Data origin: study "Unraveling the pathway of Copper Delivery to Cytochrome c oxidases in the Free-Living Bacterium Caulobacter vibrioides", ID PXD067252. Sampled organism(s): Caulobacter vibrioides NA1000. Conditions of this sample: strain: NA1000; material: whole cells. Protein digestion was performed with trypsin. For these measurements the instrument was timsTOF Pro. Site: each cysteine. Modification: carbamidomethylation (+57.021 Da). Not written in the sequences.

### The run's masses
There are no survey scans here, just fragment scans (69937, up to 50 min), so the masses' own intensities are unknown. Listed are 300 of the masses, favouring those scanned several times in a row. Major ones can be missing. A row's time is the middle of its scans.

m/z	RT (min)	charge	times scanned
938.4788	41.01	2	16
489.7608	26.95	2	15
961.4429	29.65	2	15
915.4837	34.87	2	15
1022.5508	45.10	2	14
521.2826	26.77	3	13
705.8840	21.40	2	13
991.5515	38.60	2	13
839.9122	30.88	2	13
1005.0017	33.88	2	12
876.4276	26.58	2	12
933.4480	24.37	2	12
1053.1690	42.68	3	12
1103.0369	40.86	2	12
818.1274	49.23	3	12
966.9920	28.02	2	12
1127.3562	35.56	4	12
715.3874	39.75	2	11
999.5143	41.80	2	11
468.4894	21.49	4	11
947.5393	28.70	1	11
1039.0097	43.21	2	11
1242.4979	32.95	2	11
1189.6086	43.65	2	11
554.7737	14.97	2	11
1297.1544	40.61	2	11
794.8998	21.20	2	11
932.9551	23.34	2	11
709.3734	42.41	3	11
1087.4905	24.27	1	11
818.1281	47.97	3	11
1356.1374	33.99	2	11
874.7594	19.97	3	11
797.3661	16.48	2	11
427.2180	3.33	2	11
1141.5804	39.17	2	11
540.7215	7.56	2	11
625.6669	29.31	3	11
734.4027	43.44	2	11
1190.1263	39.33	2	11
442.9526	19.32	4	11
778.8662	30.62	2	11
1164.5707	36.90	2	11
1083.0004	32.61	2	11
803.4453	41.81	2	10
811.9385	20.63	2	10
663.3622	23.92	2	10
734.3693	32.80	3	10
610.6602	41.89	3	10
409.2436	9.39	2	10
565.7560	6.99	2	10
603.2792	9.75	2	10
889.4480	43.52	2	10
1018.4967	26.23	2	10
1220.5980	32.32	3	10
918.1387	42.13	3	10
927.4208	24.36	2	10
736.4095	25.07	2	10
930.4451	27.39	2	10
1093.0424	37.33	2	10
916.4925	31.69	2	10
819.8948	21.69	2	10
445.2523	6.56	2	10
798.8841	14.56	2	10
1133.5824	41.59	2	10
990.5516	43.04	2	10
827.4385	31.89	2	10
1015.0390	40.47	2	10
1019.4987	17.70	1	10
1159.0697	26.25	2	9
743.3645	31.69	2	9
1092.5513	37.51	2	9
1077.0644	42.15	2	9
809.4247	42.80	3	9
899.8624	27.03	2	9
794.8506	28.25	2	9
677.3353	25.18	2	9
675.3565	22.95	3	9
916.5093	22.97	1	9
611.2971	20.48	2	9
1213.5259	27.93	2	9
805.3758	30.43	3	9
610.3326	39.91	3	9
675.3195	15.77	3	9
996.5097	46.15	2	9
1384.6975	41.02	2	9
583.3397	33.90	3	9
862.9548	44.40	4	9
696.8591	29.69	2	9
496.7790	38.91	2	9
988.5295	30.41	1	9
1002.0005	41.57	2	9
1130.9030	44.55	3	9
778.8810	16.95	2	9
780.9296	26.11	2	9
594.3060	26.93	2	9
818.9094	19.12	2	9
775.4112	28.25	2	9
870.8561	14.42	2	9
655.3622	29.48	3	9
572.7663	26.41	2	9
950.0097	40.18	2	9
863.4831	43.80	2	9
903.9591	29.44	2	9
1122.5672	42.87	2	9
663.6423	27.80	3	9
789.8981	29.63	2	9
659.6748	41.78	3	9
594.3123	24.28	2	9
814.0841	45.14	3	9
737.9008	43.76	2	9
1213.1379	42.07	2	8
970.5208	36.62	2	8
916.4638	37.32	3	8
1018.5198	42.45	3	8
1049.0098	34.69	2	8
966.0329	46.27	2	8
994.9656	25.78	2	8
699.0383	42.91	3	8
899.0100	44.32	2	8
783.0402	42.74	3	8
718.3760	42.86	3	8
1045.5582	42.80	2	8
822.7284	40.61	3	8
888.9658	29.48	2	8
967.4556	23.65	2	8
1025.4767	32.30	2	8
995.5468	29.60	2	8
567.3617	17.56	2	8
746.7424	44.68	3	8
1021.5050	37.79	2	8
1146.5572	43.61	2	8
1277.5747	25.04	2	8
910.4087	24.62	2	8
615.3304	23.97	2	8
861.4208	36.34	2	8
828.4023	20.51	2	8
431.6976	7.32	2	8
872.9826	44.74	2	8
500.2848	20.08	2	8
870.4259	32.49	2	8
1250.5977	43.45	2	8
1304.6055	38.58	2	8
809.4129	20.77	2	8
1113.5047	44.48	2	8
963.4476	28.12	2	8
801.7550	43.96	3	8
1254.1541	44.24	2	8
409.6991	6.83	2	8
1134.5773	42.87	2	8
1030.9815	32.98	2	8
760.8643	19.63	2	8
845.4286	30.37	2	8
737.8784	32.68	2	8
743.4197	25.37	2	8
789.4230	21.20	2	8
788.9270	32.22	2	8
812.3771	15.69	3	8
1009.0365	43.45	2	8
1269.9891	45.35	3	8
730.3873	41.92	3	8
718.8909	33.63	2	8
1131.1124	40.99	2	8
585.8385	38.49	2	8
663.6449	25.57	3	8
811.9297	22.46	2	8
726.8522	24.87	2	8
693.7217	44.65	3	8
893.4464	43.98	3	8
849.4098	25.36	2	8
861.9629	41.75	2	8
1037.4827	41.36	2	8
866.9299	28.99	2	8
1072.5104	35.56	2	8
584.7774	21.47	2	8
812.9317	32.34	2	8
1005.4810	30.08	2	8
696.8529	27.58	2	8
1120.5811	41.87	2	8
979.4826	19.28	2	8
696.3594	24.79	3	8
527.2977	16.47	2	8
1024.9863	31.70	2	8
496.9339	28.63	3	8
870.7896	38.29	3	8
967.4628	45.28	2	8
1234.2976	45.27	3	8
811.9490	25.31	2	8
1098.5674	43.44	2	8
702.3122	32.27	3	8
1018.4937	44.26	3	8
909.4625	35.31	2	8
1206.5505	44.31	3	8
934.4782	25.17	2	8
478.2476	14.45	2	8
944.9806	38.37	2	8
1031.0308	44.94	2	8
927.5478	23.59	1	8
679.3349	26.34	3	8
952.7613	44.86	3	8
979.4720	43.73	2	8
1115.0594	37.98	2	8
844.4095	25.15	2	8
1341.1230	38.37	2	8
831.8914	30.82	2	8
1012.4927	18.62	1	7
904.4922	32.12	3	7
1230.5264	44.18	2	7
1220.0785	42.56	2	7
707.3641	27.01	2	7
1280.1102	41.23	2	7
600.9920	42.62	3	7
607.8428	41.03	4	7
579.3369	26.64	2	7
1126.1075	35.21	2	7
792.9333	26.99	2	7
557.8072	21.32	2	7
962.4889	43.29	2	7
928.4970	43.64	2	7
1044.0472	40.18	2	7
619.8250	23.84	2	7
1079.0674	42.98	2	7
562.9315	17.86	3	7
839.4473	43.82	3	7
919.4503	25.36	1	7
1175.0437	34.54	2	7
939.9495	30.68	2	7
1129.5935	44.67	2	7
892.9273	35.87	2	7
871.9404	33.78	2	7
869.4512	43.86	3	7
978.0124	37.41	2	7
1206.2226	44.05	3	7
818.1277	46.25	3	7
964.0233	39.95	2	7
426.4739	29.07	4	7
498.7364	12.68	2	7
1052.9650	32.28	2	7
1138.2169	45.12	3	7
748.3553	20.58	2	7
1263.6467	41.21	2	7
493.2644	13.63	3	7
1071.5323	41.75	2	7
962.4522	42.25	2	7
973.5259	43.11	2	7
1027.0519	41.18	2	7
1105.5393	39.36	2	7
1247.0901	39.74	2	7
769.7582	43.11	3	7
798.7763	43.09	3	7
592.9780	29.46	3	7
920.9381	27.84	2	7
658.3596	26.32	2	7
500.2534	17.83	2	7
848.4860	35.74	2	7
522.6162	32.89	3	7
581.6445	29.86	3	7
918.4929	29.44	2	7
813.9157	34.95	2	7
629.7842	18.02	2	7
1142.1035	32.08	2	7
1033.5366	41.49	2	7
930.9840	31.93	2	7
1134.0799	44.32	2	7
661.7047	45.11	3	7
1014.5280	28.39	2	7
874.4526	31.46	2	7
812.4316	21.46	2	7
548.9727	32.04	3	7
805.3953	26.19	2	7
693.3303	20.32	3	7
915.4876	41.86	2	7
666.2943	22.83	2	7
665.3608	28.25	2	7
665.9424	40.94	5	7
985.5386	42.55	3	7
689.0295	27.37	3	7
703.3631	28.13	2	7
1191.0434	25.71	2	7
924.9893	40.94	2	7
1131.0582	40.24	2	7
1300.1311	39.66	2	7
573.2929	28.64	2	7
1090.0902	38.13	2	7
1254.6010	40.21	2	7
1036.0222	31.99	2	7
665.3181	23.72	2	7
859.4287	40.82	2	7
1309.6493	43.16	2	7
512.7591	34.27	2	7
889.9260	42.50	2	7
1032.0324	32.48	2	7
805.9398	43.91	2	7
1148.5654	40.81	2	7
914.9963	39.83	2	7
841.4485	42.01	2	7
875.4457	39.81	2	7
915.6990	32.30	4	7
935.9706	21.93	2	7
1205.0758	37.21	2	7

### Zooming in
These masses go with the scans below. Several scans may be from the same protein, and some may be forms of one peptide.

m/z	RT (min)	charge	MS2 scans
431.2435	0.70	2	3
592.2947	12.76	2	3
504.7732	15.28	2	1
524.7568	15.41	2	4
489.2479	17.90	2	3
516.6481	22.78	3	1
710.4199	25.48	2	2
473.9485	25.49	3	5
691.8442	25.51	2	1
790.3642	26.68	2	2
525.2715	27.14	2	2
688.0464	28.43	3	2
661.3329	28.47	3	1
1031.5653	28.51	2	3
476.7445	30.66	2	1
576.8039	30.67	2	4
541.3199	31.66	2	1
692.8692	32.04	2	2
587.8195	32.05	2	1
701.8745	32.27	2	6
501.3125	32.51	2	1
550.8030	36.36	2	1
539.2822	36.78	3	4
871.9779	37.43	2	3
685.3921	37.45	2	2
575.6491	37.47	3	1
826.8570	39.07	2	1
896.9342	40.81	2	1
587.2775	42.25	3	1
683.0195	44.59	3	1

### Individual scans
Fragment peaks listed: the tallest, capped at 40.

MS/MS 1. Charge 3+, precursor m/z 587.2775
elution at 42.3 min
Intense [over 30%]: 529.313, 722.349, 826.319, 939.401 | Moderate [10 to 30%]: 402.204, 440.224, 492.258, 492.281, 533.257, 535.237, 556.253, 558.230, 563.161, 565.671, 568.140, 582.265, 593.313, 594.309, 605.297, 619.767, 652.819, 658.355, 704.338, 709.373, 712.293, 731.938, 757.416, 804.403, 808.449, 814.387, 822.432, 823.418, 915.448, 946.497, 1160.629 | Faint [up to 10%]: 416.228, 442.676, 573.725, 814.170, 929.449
Sequence: HEESVEDLVETLM[Oxidation]GR, 90%
Matched peaks: 826.319 b7+, 939.401 b8+, 722.349 y6+, 492.258 y4+, 757.416 y7-CH4SO+, 402.204 y7-H2O++, 704.338 y6-H2O+

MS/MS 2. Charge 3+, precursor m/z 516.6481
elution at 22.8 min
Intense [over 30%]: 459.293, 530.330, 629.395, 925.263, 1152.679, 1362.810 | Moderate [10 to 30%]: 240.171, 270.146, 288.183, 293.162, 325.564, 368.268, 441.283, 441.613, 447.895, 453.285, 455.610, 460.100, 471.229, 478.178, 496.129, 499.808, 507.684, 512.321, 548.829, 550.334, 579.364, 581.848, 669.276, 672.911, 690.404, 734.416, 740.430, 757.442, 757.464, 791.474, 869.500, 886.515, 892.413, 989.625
Sequence: GKPLGPIQQVAPSKK, 99%
Matched peaks: 530.330 y5+, 629.395 y6+, 1152.679 y11+, 1362.810 y13+, 459.293 y4+, 757.464 y7+, 791.474 b8+, 453.285 b5+, 499.808 y9++, 441.283 y4-H2O+, 512.321 y5-H2O+, 672.911 y13-H2O++, 550.334 b6+, 740.430 y7-NH3+

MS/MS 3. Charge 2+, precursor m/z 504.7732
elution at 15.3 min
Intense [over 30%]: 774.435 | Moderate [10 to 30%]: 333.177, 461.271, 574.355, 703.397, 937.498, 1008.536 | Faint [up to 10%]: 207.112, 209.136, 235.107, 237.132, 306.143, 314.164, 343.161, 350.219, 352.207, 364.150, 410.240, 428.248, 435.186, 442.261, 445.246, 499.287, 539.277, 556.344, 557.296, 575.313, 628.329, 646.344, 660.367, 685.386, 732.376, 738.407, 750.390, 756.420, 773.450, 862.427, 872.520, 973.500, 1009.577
Sequence: AYAELKGEK, 99%
Matched peaks: 774.435 y7+, 703.397 y6+, 937.498 y8+, 574.355 y5+, 1008.536 precursor+, 461.271 y4+, 333.177 y3+, 756.420 y7-H2O+, 685.386 y6-H2O+, 207.112 a2+, 235.107 b2+, 364.150 internal YAE, 435.186 b4+, 306.143 b3+, 556.344 y5-H2O+, 862.427 b8+, 428.248 internal ELKG
Further peaks fit a co-eluting peptide: HVIAQSNIK (2+, m/z 505.29): 237.132 b2+, 350.219 b3+, 660.367 y6+, 750.390 b7+, 773.450 y7+, 872.520 y8+

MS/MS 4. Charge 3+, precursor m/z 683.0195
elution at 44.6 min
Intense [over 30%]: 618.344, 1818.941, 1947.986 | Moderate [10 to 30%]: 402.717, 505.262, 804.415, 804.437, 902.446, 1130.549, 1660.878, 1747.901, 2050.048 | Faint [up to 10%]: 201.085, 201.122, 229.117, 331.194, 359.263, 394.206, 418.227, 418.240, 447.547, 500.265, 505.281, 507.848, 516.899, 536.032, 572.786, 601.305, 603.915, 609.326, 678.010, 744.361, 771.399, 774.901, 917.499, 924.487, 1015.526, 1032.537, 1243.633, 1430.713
Sequence: VEASLRDPFDLWLSSSPK, 99%
Matched peaks: 1818.941 y16+, 1947.986 y17+, 618.344 y6+, 505.262 y5+, 1747.901 y15+, 804.415 y7+, 1130.549 b10+, 1660.878 y14+, 402.717 y7++, 902.446 b16++, 418.227 y4+, 1243.633 b11+, 331.194 y3+, 229.117 b2+, 201.122 a2+, 500.265 b5+, 1015.526 b9+, 771.399 b7+, 1032.537 y9+, 394.206 y7-NH3++, 917.499 y8+, 201.085 internal EA

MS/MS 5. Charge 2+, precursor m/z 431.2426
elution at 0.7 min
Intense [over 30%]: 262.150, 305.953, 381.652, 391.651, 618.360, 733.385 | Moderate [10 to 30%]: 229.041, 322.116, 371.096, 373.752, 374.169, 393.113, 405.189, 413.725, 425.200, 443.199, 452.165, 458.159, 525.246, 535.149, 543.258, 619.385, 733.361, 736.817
Sequence: KDKEVSR, 90%
Matched peaks: 618.360 y5+, 262.150 y2+, 733.385 y6+

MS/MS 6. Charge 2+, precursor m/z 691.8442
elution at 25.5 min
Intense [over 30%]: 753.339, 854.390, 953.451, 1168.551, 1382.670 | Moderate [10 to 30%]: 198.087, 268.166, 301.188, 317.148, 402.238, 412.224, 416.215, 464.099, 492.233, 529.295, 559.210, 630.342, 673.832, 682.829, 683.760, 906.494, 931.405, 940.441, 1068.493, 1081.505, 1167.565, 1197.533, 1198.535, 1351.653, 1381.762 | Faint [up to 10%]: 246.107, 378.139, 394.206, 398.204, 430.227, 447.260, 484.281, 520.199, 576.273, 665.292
Sequence: ITSGAVTGGFSEQ[Deamidated]K, 85%
Matched peaks: 854.390 y8+, 1382.670 precursor+, 953.451 y9+, 1168.551 y12+, 753.339 y7+, 412.224 b5-H2O+, 492.233 y4+, 529.295 b6+, 1081.505 y11+, 682.829 precursor-H2O++, 630.342 b7+, 430.227 b5+, 246.107 internal TSG

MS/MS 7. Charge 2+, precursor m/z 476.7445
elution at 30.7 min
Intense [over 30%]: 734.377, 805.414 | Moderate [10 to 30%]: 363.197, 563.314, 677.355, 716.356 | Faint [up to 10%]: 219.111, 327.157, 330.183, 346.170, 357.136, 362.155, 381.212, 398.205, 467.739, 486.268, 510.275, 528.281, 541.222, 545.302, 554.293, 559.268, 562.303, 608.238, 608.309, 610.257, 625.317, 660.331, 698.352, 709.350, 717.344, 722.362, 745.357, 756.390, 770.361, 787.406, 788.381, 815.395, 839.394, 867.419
Sequence: FAGNSLTSR, 99%
Matched peaks: 734.377 y7+, 805.414 y8+, 563.314 y5+, 677.355 y6+, 363.197 y3+, 717.344 y7-NH3+, 788.381 y8-NH3+, 660.331 y6-NH3+, 787.406 y8-H2O+, 346.170 y3-NH3+, 545.302 y5-H2O+, 467.739 precursor-H2O++, 219.111 b2+

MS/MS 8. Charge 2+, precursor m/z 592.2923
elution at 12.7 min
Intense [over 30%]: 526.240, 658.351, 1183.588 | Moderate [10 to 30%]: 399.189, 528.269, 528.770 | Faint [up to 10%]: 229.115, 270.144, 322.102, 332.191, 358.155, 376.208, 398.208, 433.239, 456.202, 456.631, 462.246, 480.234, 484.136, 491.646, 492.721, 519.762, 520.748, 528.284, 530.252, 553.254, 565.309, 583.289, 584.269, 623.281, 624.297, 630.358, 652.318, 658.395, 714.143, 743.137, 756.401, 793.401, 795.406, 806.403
Sequence: GAPYHPQTQGK, 90%
Matched peaks: 1183.588 precursor+, 658.351 y6+, 526.240 b5+, 528.269 y9++, 398.208 y7++, 433.239 y4+, 332.191 y3+, 795.406 y7+, 583.289 precursor-H2O++

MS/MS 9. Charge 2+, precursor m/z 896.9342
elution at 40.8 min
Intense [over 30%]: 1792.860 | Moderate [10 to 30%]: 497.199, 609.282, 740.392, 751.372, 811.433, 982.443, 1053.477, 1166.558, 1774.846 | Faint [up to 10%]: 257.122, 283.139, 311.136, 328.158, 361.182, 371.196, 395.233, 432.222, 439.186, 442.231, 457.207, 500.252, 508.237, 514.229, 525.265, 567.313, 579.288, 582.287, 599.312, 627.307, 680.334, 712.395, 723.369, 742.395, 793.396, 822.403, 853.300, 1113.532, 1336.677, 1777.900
Sequence: QGAAEGLIACAATFAGER, 99%
Matched peaks: 1792.860 precursor+, 1053.477 y10+, 982.443 y9+, 811.433 b9+, 740.392 b8+, 497.199 b6-NH3+, 751.372 y7+, 1166.558 y11+, 680.334 y6+, 627.307 b7+, 579.288 y5+, 723.369 b8-NH3+, 432.222 y4+, 1336.677 y13+, 599.312 a7+, 328.158 b4+, 311.136 b4-NH3+, 822.403 y8+, 439.186 b5-H2O+, 712.395 a8+, 457.207 b5+, 1113.532 b12+, 361.182 y3+, 514.229 b6+, 257.122 b3+

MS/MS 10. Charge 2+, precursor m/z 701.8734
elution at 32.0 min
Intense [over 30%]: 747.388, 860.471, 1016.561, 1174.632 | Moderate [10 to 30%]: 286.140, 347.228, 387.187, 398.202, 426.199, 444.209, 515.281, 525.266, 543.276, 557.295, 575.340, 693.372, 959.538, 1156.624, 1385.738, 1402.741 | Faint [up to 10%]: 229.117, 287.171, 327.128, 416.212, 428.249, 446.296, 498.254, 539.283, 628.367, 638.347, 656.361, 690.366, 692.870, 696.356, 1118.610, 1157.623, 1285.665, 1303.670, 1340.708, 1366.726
Sequence: VEGTGVLGDEVTVK, 99%
Matched peaks: 747.388 y7+, 860.471 y8+, 1174.632 y12+, 1016.561 y10+, 1402.741 precursor+, 426.199 b5-H2O+, 543.276 b6+, 444.209 b5+, 515.281 a6+, 286.140 b3+, 525.266 b6-H2O+, 347.228 y3+, 959.538 y9+, 575.340 y5+, 693.372 precursor-H2O++ isotope, 387.187 b4+, 1156.624 y12-H2O+, 229.117 b2+, 690.366 y6+, 1303.670 y13+, 638.347 b7-H2O+, 1285.665 y13-H2O+, 692.870 precursor-H2O++, 416.212 a5+, 446.296 y4+, 1157.623 y12-H2O+ isotope, 656.361 b7+, 628.367 a7+

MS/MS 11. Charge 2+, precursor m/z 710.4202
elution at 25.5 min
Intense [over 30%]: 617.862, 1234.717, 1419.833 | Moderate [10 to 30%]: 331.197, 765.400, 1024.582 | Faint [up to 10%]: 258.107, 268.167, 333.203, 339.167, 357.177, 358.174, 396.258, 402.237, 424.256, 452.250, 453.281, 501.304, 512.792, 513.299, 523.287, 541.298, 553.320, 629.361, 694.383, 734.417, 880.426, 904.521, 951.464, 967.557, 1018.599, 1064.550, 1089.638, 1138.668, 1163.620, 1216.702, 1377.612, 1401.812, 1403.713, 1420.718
Compared with scan 2, the neutral mass is about 128.10 Da lighter. Recurring here: that scan's b5+. Moved by the same mass: scan 2's y4+ to 331.197 (y3+ here), y5+ to 402.237 (y4+ here), y6+ to 501.304 (y5+ here), y7+ to 629.361 (y6+ here), y11+ to 1024.582 (y10+ here).
Sequence: GKPLGPIQQVAPSK, 99%
Matched peaks: 1419.833 precursor+, 1234.717 y12+, 617.862 y12++, 331.197 y3+, 1024.582 y10+, 967.557 y9+, 1089.638 b11+, 402.237 y4+, 268.167 internal PLG, 453.281 b5+, 629.361 y6+, 1018.599 b10+, 396.258 b4+, 501.304 y5+, 1216.702 y12-H2O+, 512.792 y10++

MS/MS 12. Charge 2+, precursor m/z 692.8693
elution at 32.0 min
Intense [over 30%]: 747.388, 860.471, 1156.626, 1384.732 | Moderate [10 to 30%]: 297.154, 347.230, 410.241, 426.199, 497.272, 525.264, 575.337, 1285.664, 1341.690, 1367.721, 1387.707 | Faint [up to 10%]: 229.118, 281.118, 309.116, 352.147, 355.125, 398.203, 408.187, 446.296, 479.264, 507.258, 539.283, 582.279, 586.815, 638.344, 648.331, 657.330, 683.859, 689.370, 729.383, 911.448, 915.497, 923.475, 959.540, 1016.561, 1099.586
Against scan 10, the neutral mass is about 18.01 Da lighter. The peaks in common include scan 10's b2+, y3+, y4+, y5+, y7+, y8+, y9+ and y10+. Moved by the same mass: scan 10's b5+ to 426.199, b6+ to 525.264, b7+ to 638.344, y12+ to 1156.626, y13+ to 1285.664.
Sequence: VEGT[Dehydrated]GVLGDEVTVK, 90%
Matched peaks: 1384.732 precursor+, 1156.626 y12+, 747.388 y7+, 860.471 y8+, 1285.664 y13+, 525.264 b6+, 347.230 y3+, 426.199 b5+, 575.337 y5+, 297.154 internal GT[Dehydrated]GV, 497.272 a6+, 683.859 precursor-H2O++, 729.383 y7-H2O+, 398.203 a5+, 959.540 y9+, 408.187 b5-H2O+, 1016.561 y10+, 638.344 b7+, 446.296 y4+, 507.258 b6-H2O+, 1099.586 y11+, 229.118 b2+

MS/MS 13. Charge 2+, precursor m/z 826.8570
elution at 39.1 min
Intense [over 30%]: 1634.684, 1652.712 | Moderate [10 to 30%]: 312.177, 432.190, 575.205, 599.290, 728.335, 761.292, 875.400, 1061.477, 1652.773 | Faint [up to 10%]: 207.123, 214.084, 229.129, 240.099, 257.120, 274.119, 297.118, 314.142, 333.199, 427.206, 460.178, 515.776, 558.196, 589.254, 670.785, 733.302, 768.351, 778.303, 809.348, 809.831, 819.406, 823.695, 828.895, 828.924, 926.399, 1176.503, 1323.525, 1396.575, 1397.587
Sequence: QQGYDWFETADHR, 99%
Matched peaks: 1652.712 precursor+, 875.400 y7+, 312.177 y2+, 599.290 y5+, 728.335 y6+, 1061.477 y8+, 575.205 b5-NH3+, 761.292 b6-NH3+, 778.303 b6+, 427.206 y3+, 1176.503 y9+, 1397.587 y11+ isotope, 1323.525 b11-H2O+, 314.142 b3+, 297.118 b3-NH3+, 1396.575 y11+, 257.120 b2+, 460.178 b4-NH3+, 240.099 b2-NH3+, 229.129 a2+

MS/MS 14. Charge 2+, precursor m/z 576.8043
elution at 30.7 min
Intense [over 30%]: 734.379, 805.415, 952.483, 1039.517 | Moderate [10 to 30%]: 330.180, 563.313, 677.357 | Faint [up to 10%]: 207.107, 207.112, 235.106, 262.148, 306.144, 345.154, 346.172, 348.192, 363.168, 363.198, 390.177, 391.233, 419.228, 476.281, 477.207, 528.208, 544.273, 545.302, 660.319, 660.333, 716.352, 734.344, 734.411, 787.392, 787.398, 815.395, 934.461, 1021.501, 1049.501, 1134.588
Compared with scan 7, the neutral mass is about 200.12 Da heavier. The peaks in common include scan 7's y3+, y5+, y6+, y7+ and y8+. Shifted by that mass: that scan's b2+ to 419.228 (b4+ here).
Sequence: ISFAGNSLTSR, 99%
Matched peaks: 734.379 y7+, 805.415 y8+, 952.483 y9+, 1039.517 y10+, 563.313 y5+, 677.357 y6+, 330.180 b3-H2O+, 363.198 y3+, 476.281 y4+, 1021.501 y10-H2O+, 348.192 b3+, 306.144 internal SFA, 419.228 b4+, 235.106 internal SF, 262.148 y2+, 545.302 y5-H2O+, 391.233 a4+, 787.398 y8-H2O+, 390.177 internal FAGN, 207.112 internal SF-CO, 363.168 internal SFAG, 346.172 y3-NH3+, 660.333 y6-NH3+

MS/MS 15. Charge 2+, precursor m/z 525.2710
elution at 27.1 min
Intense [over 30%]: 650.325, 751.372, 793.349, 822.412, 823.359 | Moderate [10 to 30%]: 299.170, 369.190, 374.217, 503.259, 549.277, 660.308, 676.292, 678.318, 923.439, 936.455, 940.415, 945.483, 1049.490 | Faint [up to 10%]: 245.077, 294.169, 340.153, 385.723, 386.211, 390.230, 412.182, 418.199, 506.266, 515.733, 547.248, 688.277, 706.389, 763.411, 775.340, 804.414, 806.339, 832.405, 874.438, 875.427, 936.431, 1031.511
Sequence: NLATFEAQR, 99%
Matched peaks: 822.412 y7+, 751.372 y6+, 650.325 y5+, 299.170 b3+, 374.217 y3+, 503.259 y4+, 804.414 y7-H2O+, 875.427 b8+

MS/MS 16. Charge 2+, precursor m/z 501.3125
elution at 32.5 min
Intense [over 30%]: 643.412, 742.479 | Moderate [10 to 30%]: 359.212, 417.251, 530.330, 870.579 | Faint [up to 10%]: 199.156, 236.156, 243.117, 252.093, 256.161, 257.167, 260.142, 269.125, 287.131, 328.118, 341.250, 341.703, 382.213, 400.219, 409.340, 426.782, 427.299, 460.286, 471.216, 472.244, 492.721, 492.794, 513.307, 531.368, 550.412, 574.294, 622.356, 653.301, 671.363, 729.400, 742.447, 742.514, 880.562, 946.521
Sequence: MKVILLER, 99%
Matched peaks: 742.479 y6+, 643.412 y5+, 870.579 y7+, 530.330 y4+, 359.212 b3+, 417.251 y3+, 400.219 y3-NH3+, 513.307 y4-NH3+, 492.794 precursor-NH3++, 287.131 y2-NH3+, 260.142 b2+, 426.782 y7-H2O++, 243.117 b2-NH3+

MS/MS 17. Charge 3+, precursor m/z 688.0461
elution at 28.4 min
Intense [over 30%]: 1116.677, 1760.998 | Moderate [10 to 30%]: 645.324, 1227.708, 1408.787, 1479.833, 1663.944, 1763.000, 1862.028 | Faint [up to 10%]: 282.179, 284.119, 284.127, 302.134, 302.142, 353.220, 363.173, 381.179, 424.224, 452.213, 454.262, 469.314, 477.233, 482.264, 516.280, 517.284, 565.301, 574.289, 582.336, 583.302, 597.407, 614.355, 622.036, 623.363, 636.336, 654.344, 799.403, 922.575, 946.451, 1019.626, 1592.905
Sequence: EATPALAYEPPPVEKPKPK, 99%
Matched peaks: 1760.998 y16+, 1116.677 y10+, 1479.833 y13+, 645.324 internal PALAYE, 1862.028 y17+, 1227.708 y11-H2O+, 1663.944 y15+, 1408.787 y12+, 565.301 b6-H2O+, 452.213 b5-H2O+, 1019.626 y9+, 583.302 b6+, 353.220 internal PALA, 922.575 y8+, 469.314 y4+, 636.336 b7-H2O+, 1592.905 y14+, 623.363 y11++, 284.127 b3-H2O+, 282.179 internal PAL, 302.134 b3+, 381.179 b4-H2O+, 454.262 internal PVEK, 654.344 b7+, 946.451 b9+, 614.355 y11-H2O++, 597.407 y5+, 516.280 internal PALAY, 799.403 b8-H2O+, 477.233 internal LAYE

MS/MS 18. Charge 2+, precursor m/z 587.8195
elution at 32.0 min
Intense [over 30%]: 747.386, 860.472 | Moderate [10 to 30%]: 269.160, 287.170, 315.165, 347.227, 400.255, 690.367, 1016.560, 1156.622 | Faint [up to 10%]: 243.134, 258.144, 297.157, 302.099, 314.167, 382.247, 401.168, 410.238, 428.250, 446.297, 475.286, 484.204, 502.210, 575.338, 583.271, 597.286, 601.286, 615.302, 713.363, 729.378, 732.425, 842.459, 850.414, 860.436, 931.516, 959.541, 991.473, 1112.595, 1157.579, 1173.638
Against scan 10, this peptide measures about 228.11 Da lighter. Shared peaks include scan 10's y3+, y4+, y5+, y6+, y7+, y8+, y9+ and y10+. Shifted by that mass: scan 10's b6+ to 315.165 (b4+ here), b7+ to 428.250 (b5+ here).
Sequence: GTGVLGDEVTVK, 99%
Matched peaks: 860.472 y8+, 747.386 y7+, 1016.560 y10+, 287.170 a4+, 690.367 y6+, 315.165 b4+, 347.227 y3+, 400.255 a5+, 428.250 b5+, 410.238 b5-H2O+, 575.338 y5+, 959.541 y9+, 842.459 y8-H2O+, 401.168 internal GDEV, 258.144 internal TGV, 302.099 internal GDE, 729.378 y7-H2O+, 446.297 y4+, 297.157 b4-H2O+

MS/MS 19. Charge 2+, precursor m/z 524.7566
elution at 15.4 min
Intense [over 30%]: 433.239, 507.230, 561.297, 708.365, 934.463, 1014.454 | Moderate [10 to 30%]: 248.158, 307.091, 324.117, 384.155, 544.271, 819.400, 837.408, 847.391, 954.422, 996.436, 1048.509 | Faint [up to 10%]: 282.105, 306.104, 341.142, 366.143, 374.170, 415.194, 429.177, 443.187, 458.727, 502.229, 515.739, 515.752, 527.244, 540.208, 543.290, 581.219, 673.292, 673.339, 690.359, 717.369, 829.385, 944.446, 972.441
Sequence: NPEFQGQTK, 99%
Matched peaks: 934.463 y8+, 433.239 y4+, 708.365 y6+, 561.297 y5+, 837.408 y7+, 544.271 y5-NH3+, 819.400 y7-H2O+, 1048.509 precursor+, 324.117 b3-NH3+, 248.158 y2+, 458.727 y8-H2O++, 341.142 b3+, 515.752 precursor-H2O++, 374.170 internal PEF, 415.194 internal QGQT, 690.359 y6-H2O+, 543.290 y5-H2O+, 502.229 internal PEFQ, 673.292 b6+

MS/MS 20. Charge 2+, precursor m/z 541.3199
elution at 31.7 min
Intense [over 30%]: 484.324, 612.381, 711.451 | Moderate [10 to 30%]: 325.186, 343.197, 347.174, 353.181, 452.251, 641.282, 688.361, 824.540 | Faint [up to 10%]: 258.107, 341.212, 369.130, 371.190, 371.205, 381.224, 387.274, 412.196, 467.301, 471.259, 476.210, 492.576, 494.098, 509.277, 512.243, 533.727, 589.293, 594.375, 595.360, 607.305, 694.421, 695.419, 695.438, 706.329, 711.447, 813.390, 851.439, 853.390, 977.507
Sequence: EGAIVQPVLR, 99%
Matched peaks: 711.451 y6+, 612.381 y5+, 484.324 y4+, 824.540 y7+, 353.181 b4-H2O+, 325.186 internal VQP, 343.197 a4+, 452.251 b5-H2O+, 258.107 b3+, 371.190 b4+, 595.360 y5-NH3+, 387.274 y3+, 694.421 y6-NH3+, 467.301 y4-NH3+
Further peaks fit a co-eluting peptide: MRHSEVTLDDKYVLEDGR (4+, m/z 541.52): 476.210 y4+, 512.243 b4+, 589.293 y5+, 641.282 b5+, 688.361 y6+

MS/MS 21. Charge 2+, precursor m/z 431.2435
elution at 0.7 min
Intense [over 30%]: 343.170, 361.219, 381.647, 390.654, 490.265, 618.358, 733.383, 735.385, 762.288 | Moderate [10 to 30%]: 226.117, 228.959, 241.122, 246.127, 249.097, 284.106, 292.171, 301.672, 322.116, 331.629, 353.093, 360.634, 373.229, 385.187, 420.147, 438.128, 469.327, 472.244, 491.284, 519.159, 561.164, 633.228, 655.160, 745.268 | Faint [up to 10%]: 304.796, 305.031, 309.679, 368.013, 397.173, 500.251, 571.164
Sequence: KDKEVSR, 95%
Matched peaks: 618.358 y5+, 733.383 y6+, 490.265 y4+, 361.219 y3+, 472.244 y4-H2O+, 226.117 b2-H2O+, 309.679 y5++

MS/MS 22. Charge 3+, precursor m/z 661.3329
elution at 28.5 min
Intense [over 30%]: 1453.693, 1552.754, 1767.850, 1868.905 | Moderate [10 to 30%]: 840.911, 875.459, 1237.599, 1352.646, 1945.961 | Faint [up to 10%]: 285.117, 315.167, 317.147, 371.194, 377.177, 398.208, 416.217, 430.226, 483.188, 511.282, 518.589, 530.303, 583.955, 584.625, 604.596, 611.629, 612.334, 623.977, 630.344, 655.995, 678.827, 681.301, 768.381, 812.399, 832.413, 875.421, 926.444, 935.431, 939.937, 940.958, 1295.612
Relative to scan 6, the neutral mass is about 599.30 Da heavier. Recurring here: that scan's b5+ and b7+. Shifted by that mass: scan 6's y7+ to 1352.646 (y12+ here), y8+ to 1453.693 (y13+ here), y9+ to 1552.754 (y14+ here), y12+ to 1767.850 (y17+ here).
Sequence: ITSGAVTGGFSEQKLESDR, 99%
Matched peaks: 1767.850 y17+, 1868.905 y18+, 1453.693 y13+, 1552.754 y14+, 1352.646 y12+, 875.459 y7+, 840.911 y16++, 317.147 internal TSGA, 430.226 b5+, 612.334 b7-H2O+, 377.177 y3+, 875.421 y17-H2O++, 630.344 b7+, 812.399 y15++, 511.282 b6-H2O+, 315.167 internal SGAV, 1295.612 y11+, 926.444 y18-NH3++

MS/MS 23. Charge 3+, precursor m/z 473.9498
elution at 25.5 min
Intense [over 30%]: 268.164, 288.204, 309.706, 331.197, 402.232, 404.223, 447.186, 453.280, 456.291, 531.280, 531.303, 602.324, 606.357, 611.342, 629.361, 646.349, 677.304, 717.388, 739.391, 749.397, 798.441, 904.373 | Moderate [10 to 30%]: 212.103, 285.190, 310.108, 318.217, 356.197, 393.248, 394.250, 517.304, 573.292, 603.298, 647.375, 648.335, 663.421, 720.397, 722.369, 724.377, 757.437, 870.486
Same neutral mass as scan 11, in a different charge state and at about the same time. Recurring here: scan 11's b5+, y3+, y4+ and y6+.
Sequence: GKPLGPIQQVAPSK, 90%
Matched peaks: 331.197 y3+, 402.232 y4+, 453.280 b5+, 611.342 y6-H2O+, 629.361 y6+, 268.164 internal PLG, 606.357 internal PLGPIQ, 663.421 b7+

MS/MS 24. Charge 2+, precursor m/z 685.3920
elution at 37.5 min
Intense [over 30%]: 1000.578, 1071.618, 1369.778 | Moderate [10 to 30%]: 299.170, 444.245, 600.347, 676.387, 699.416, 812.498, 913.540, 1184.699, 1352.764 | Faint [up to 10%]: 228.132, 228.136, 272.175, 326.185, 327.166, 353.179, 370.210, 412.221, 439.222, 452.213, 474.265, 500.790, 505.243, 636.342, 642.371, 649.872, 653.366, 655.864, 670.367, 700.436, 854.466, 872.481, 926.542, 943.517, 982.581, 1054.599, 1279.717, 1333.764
Sequence: ANLASTIVRPEAK, 99%
Matched peaks: 1369.778 precursor+, 1071.618 y10+, 1000.578 y9+, 1184.699 y11+, 699.416 y6+, 913.540 y8+, 299.170 b3+, 812.498 y7+, 600.347 y5+, 444.245 y4+, 676.387 precursor-H2O++, 370.210 b4+, 649.872 y12++, 982.581 y9-H2O+, 926.542 b9+, 353.179 b4-NH3+, 228.136 internal NL, 500.790 y9++, 1054.599 y10-NH3+, 653.366 b7-H2O+

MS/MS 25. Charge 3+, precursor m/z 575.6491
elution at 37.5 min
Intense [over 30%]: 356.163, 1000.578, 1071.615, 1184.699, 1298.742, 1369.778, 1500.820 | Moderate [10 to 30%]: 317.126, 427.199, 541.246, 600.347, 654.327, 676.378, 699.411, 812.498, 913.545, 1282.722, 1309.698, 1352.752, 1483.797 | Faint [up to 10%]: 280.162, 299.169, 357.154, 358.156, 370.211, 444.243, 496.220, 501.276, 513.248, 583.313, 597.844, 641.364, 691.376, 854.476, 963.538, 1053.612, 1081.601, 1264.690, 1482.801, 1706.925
Against scan 24, the neutral mass is about 355.16 Da heavier. Recurring here: that scan's y4+, y5+, y6+, y7+, y8+, y9+, y10+ and y11+. Shifted by that mass: scan 24's b3+ to 654.327 (b6+ here).
Sequence: [Glu->pyro-Glu]-EIMANLASTIVRPEAK, 65%
Matched peaks: 1071.615 y10+, 1298.742 y12+, 1369.778 y13+, 1000.578 y9+, 1184.699 y11+, 356.163 b3+, 1500.820 y14+, 699.411 y6+, 1352.752 y13-NH3+, 913.545 y8+, 812.498 y7+, 427.199 b4+, 1483.797 y14-NH3+, 600.347 y5+, 541.246 b5+, 317.126 internal MAN, 654.327 b6+, 299.169 internal ANL, 444.243 y4+, 1482.801 y14-H2O+, 513.248 a5+, 370.211 internal ANLA, 583.313 y5-NH3+, 1053.612 y10-H2O+

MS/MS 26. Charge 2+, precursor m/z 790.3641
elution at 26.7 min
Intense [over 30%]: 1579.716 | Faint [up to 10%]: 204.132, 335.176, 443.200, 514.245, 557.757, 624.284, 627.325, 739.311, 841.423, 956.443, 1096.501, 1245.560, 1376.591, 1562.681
Sequence: NRGDIAVDDASMMKG, 99%
Matched peaks: 1579.716 precursor+, 841.423 b8+, 624.284 y6+, 956.443 b9+, 627.325 b6+, 1096.501 b11-H2O+, 1245.560 b12+, 335.176 y3+, 443.200 b4+, 514.245 b10++, 557.757 b11++, 1376.591 b13+, 204.132 y2+, 739.311 y7+

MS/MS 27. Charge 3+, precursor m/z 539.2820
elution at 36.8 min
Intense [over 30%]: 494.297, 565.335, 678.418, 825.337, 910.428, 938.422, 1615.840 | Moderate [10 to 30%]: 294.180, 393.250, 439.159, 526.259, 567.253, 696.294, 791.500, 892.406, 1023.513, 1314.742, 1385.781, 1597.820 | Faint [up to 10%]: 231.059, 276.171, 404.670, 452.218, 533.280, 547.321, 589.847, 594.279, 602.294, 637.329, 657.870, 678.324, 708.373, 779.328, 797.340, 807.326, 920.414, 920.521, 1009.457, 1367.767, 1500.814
Sequence: DDAHKEELLATVFK, 99%
Matched peaks: 1615.840 precursor+, 565.335 y5+, 938.422 b8+, 678.418 y6+, 910.428 a8+, 825.337 b7+, 494.297 y4+, 294.180 y2+, 1385.781 y12+, 1314.742 y11+, 567.253 b5+, 439.159 b4+, 393.250 y3+, 526.259 b9++, 696.294 b6+, 791.500 y7+, 797.340 a7+, 920.414 b8-H2O+, 807.326 b7-H2O+, 657.870 y11++, 1500.814 y13+, 533.280 precursor-H2O+++, 547.321 y5-H2O+, 231.059 b2+, 1367.767 y12-H2O+, 276.171 y2-H2O+

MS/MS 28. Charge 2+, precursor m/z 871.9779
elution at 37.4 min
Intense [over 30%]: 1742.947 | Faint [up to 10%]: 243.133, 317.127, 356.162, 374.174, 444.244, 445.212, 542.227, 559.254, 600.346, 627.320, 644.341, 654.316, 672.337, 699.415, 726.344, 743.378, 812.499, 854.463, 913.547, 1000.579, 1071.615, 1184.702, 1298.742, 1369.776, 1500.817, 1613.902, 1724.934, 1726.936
Against scan 24, the neutral mass is about 373.17 Da heavier. The peaks in common include scan 24's y4+, y5+, y6+, y7+, y8+, y9+, y10+ and y11+. Shifted by that mass: that scan's b3+ to 672.337 (b6+ here), b4+ to 743.378 (b7+ here).
Sequence: EIMANLASTIVRPEAK, 99%
Matched peaks: 1742.947 precursor+, 1071.615 y10+, 1000.579 y9+, 1500.817 y14+, 559.254 b5+, 600.346 y5+, 672.337 b6+, 1298.742 y12+, 1369.776 y13+, 444.244 y4+, 699.415 y6+, 913.547 y8+, 374.174 b3+, 812.499 y7+, 317.127 internal MAN, 1184.702 y11+, 542.227 b5-NH3+, 356.162 b3-H2O+, 743.378 b7+, 445.212 b4+, 243.133 b2+, 726.344 b7-NH3+, 644.341 a6+, 1613.902 y15+

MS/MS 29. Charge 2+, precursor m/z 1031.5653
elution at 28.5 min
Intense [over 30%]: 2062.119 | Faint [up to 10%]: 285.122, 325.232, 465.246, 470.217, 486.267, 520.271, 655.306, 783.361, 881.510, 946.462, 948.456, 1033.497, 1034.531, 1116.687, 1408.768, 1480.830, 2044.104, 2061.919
The same neutral mass as scan 17, in a different charge state and at about the same time. The peaks in common include that scan's b9+, y10+ and y12+.
Sequence: EATPALAYEPPPVEKPKPK, 60%
Matched peaks: 2062.119 precursor+, 1116.687 y10+, 946.462 b9+, 1408.768 y12+, 470.217 b5+

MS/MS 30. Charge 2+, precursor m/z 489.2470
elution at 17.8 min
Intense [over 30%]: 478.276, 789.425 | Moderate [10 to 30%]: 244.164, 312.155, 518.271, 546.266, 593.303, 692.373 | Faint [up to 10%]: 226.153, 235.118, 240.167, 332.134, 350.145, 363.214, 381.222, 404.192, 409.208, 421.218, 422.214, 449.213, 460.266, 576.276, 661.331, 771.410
Sequence: GMPVDPHPK, 99%
Matched peaks: 789.425 y7+, 478.276 y4+, 692.373 y6+, 593.303 y5+, 312.155 internal PVD, 546.266 internal PVDPH, 244.164 y2+, 235.118 internal PH, 381.222 y3+, 449.213 internal VDPH, 350.145 internal DPH, 771.410 y7-H2O+, 363.214 y3-H2O+, 576.276 y5-NH3+, 226.153 y2-H2O+, 409.208 internal PVDP, 460.266 y4-H2O+

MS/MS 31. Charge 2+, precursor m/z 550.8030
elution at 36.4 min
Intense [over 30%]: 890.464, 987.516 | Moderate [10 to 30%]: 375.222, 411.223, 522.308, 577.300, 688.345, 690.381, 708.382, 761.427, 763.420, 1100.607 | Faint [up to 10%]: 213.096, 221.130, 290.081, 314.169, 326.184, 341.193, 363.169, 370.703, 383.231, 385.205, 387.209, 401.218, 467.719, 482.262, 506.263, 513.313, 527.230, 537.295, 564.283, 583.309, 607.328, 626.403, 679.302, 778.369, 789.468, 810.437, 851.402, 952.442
Sequence: LPEALAMVEK, 99%
Matched peaks: 987.516 y9+, 890.464 y8+, 761.427 y7+, 577.300 y5+, 375.222 y3+, 690.381 y6+, 411.223 b4+, 506.263 y4+, 385.205 internal EALA, 482.262 internal PEALA, 314.169 internal EAL, 383.231 a4+

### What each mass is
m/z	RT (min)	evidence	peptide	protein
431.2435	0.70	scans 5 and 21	KDKEVSR	parE
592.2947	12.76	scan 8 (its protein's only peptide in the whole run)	GAPYHPQTQGK	Transposase (A0A0H3C5Z2) (rests on one peptide)
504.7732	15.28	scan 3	AYAELKGEK	parE
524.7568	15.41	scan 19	NPEFQGQTK	parE
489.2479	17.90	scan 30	GMPVDPHPK	parE
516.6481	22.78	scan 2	GKPLGPIQQVAPSKK	parE
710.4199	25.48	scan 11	GKPLGPIQQVAPSK	parE
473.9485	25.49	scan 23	GKPLGPIQQVAPSK	parE
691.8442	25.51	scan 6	ITSGAVTGGFSEQ[Deamidated]K	DUF4136 domain-containing protein (A0A0H3C597)
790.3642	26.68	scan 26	NRGDIAVDDASMMKG	nuoK
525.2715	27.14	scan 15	NLATFEAQR	rplI
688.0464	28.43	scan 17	EATPALAYEPPPVEKPKPK	Uncharacterized protein (A0A0H3IA83)
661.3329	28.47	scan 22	ITSGAVTGGFSEQKLESDR	DUF4136 domain-containing protein (A0A0H3C597)
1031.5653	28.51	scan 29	EATPALAYEPPPVEKPKPK (uncertain)	Uncharacterized protein (A0A0H3IA83), if the peptide is right
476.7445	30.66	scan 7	FAGNSLTSR	DUF4136 domain-containing protein (A0A0H3C597)
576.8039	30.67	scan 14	ISFAGNSLTSR	DUF4136 domain-containing protein (A0A0H3C597)
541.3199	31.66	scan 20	EGAIVQPVLR	Tetratricopeptide repeat family protein (A0A0H3C996)
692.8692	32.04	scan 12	VEGT[Dehydrated]GVLGDEVTVK	rplI
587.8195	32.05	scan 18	GTGVLGDEVTVK	rplI
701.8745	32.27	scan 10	VEGTGVLGDEVTVK	rplI
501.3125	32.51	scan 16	MKVILLER	rplI
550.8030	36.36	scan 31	LPEALAMVEK	Tetratricopeptide repeat family protein (A0A0H3C996)
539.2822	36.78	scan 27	DDAHKEELLATVFK	parE
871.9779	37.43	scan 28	EIMANLASTIVRPEAK	DUF4136 domain-containing protein (A0A0H3C597)
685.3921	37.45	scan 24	ANLASTIVRPEAK	DUF4136 domain-containing protein (A0A0H3C597)
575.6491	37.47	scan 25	[Glu->pyro-Glu]-EIMANLASTIVRPEAK (uncertain)	DUF4136 domain-containing protein (A0A0H3C597), if the peptide is right
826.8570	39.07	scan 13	QQGYDWFETADHR	DUF4136 domain-containing protein (A0A0H3C597)
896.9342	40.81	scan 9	QGAAEGLIACAATFAGER	Tetratricopeptide repeat family protein (A0A0H3C996)
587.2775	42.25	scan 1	HEESVEDLVETLM[Oxidation]GR	parE
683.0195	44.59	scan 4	VEASLRDPFDLWLSSSPK	parE

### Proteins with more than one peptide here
- Scans 1, 2, 3, 4, 5, 11, 19, 21, 23, 27 and 30: 9 peptides of DNA topoisomerase 4 subunit B (parE, O54479). These scans cover residues 126-134, 198-212, 357-365, 389-397, 409-426, 447-453, 606-619 and 659-673 of its 695 residues.
- Scans 6, 7, 13, 14, 22, 24 and 28: 7 peptides of DUF4136 domain-containing protein (CCNA_00124, A0A0H3C597). These scans cover residues 31-49, 52-62, 79-91 and 180-195 of its 195 residues. Scan 25 may belong here too.
- Scans 9, 20 and 31: 3 peptides of Tetratricopeptide repeat family protein (CCNA_01396, A0A0H3C996). These scans cover residues 164-173, 271-288 and 463-472 of its 576 residues.
- Scans 10, 12, 15, 16 and 18: 4 peptides of Large ribosomal subunit protein bL9 (rplI, B8GVN4). These scans cover residues 1-22 and 43-51 of its 194 residues.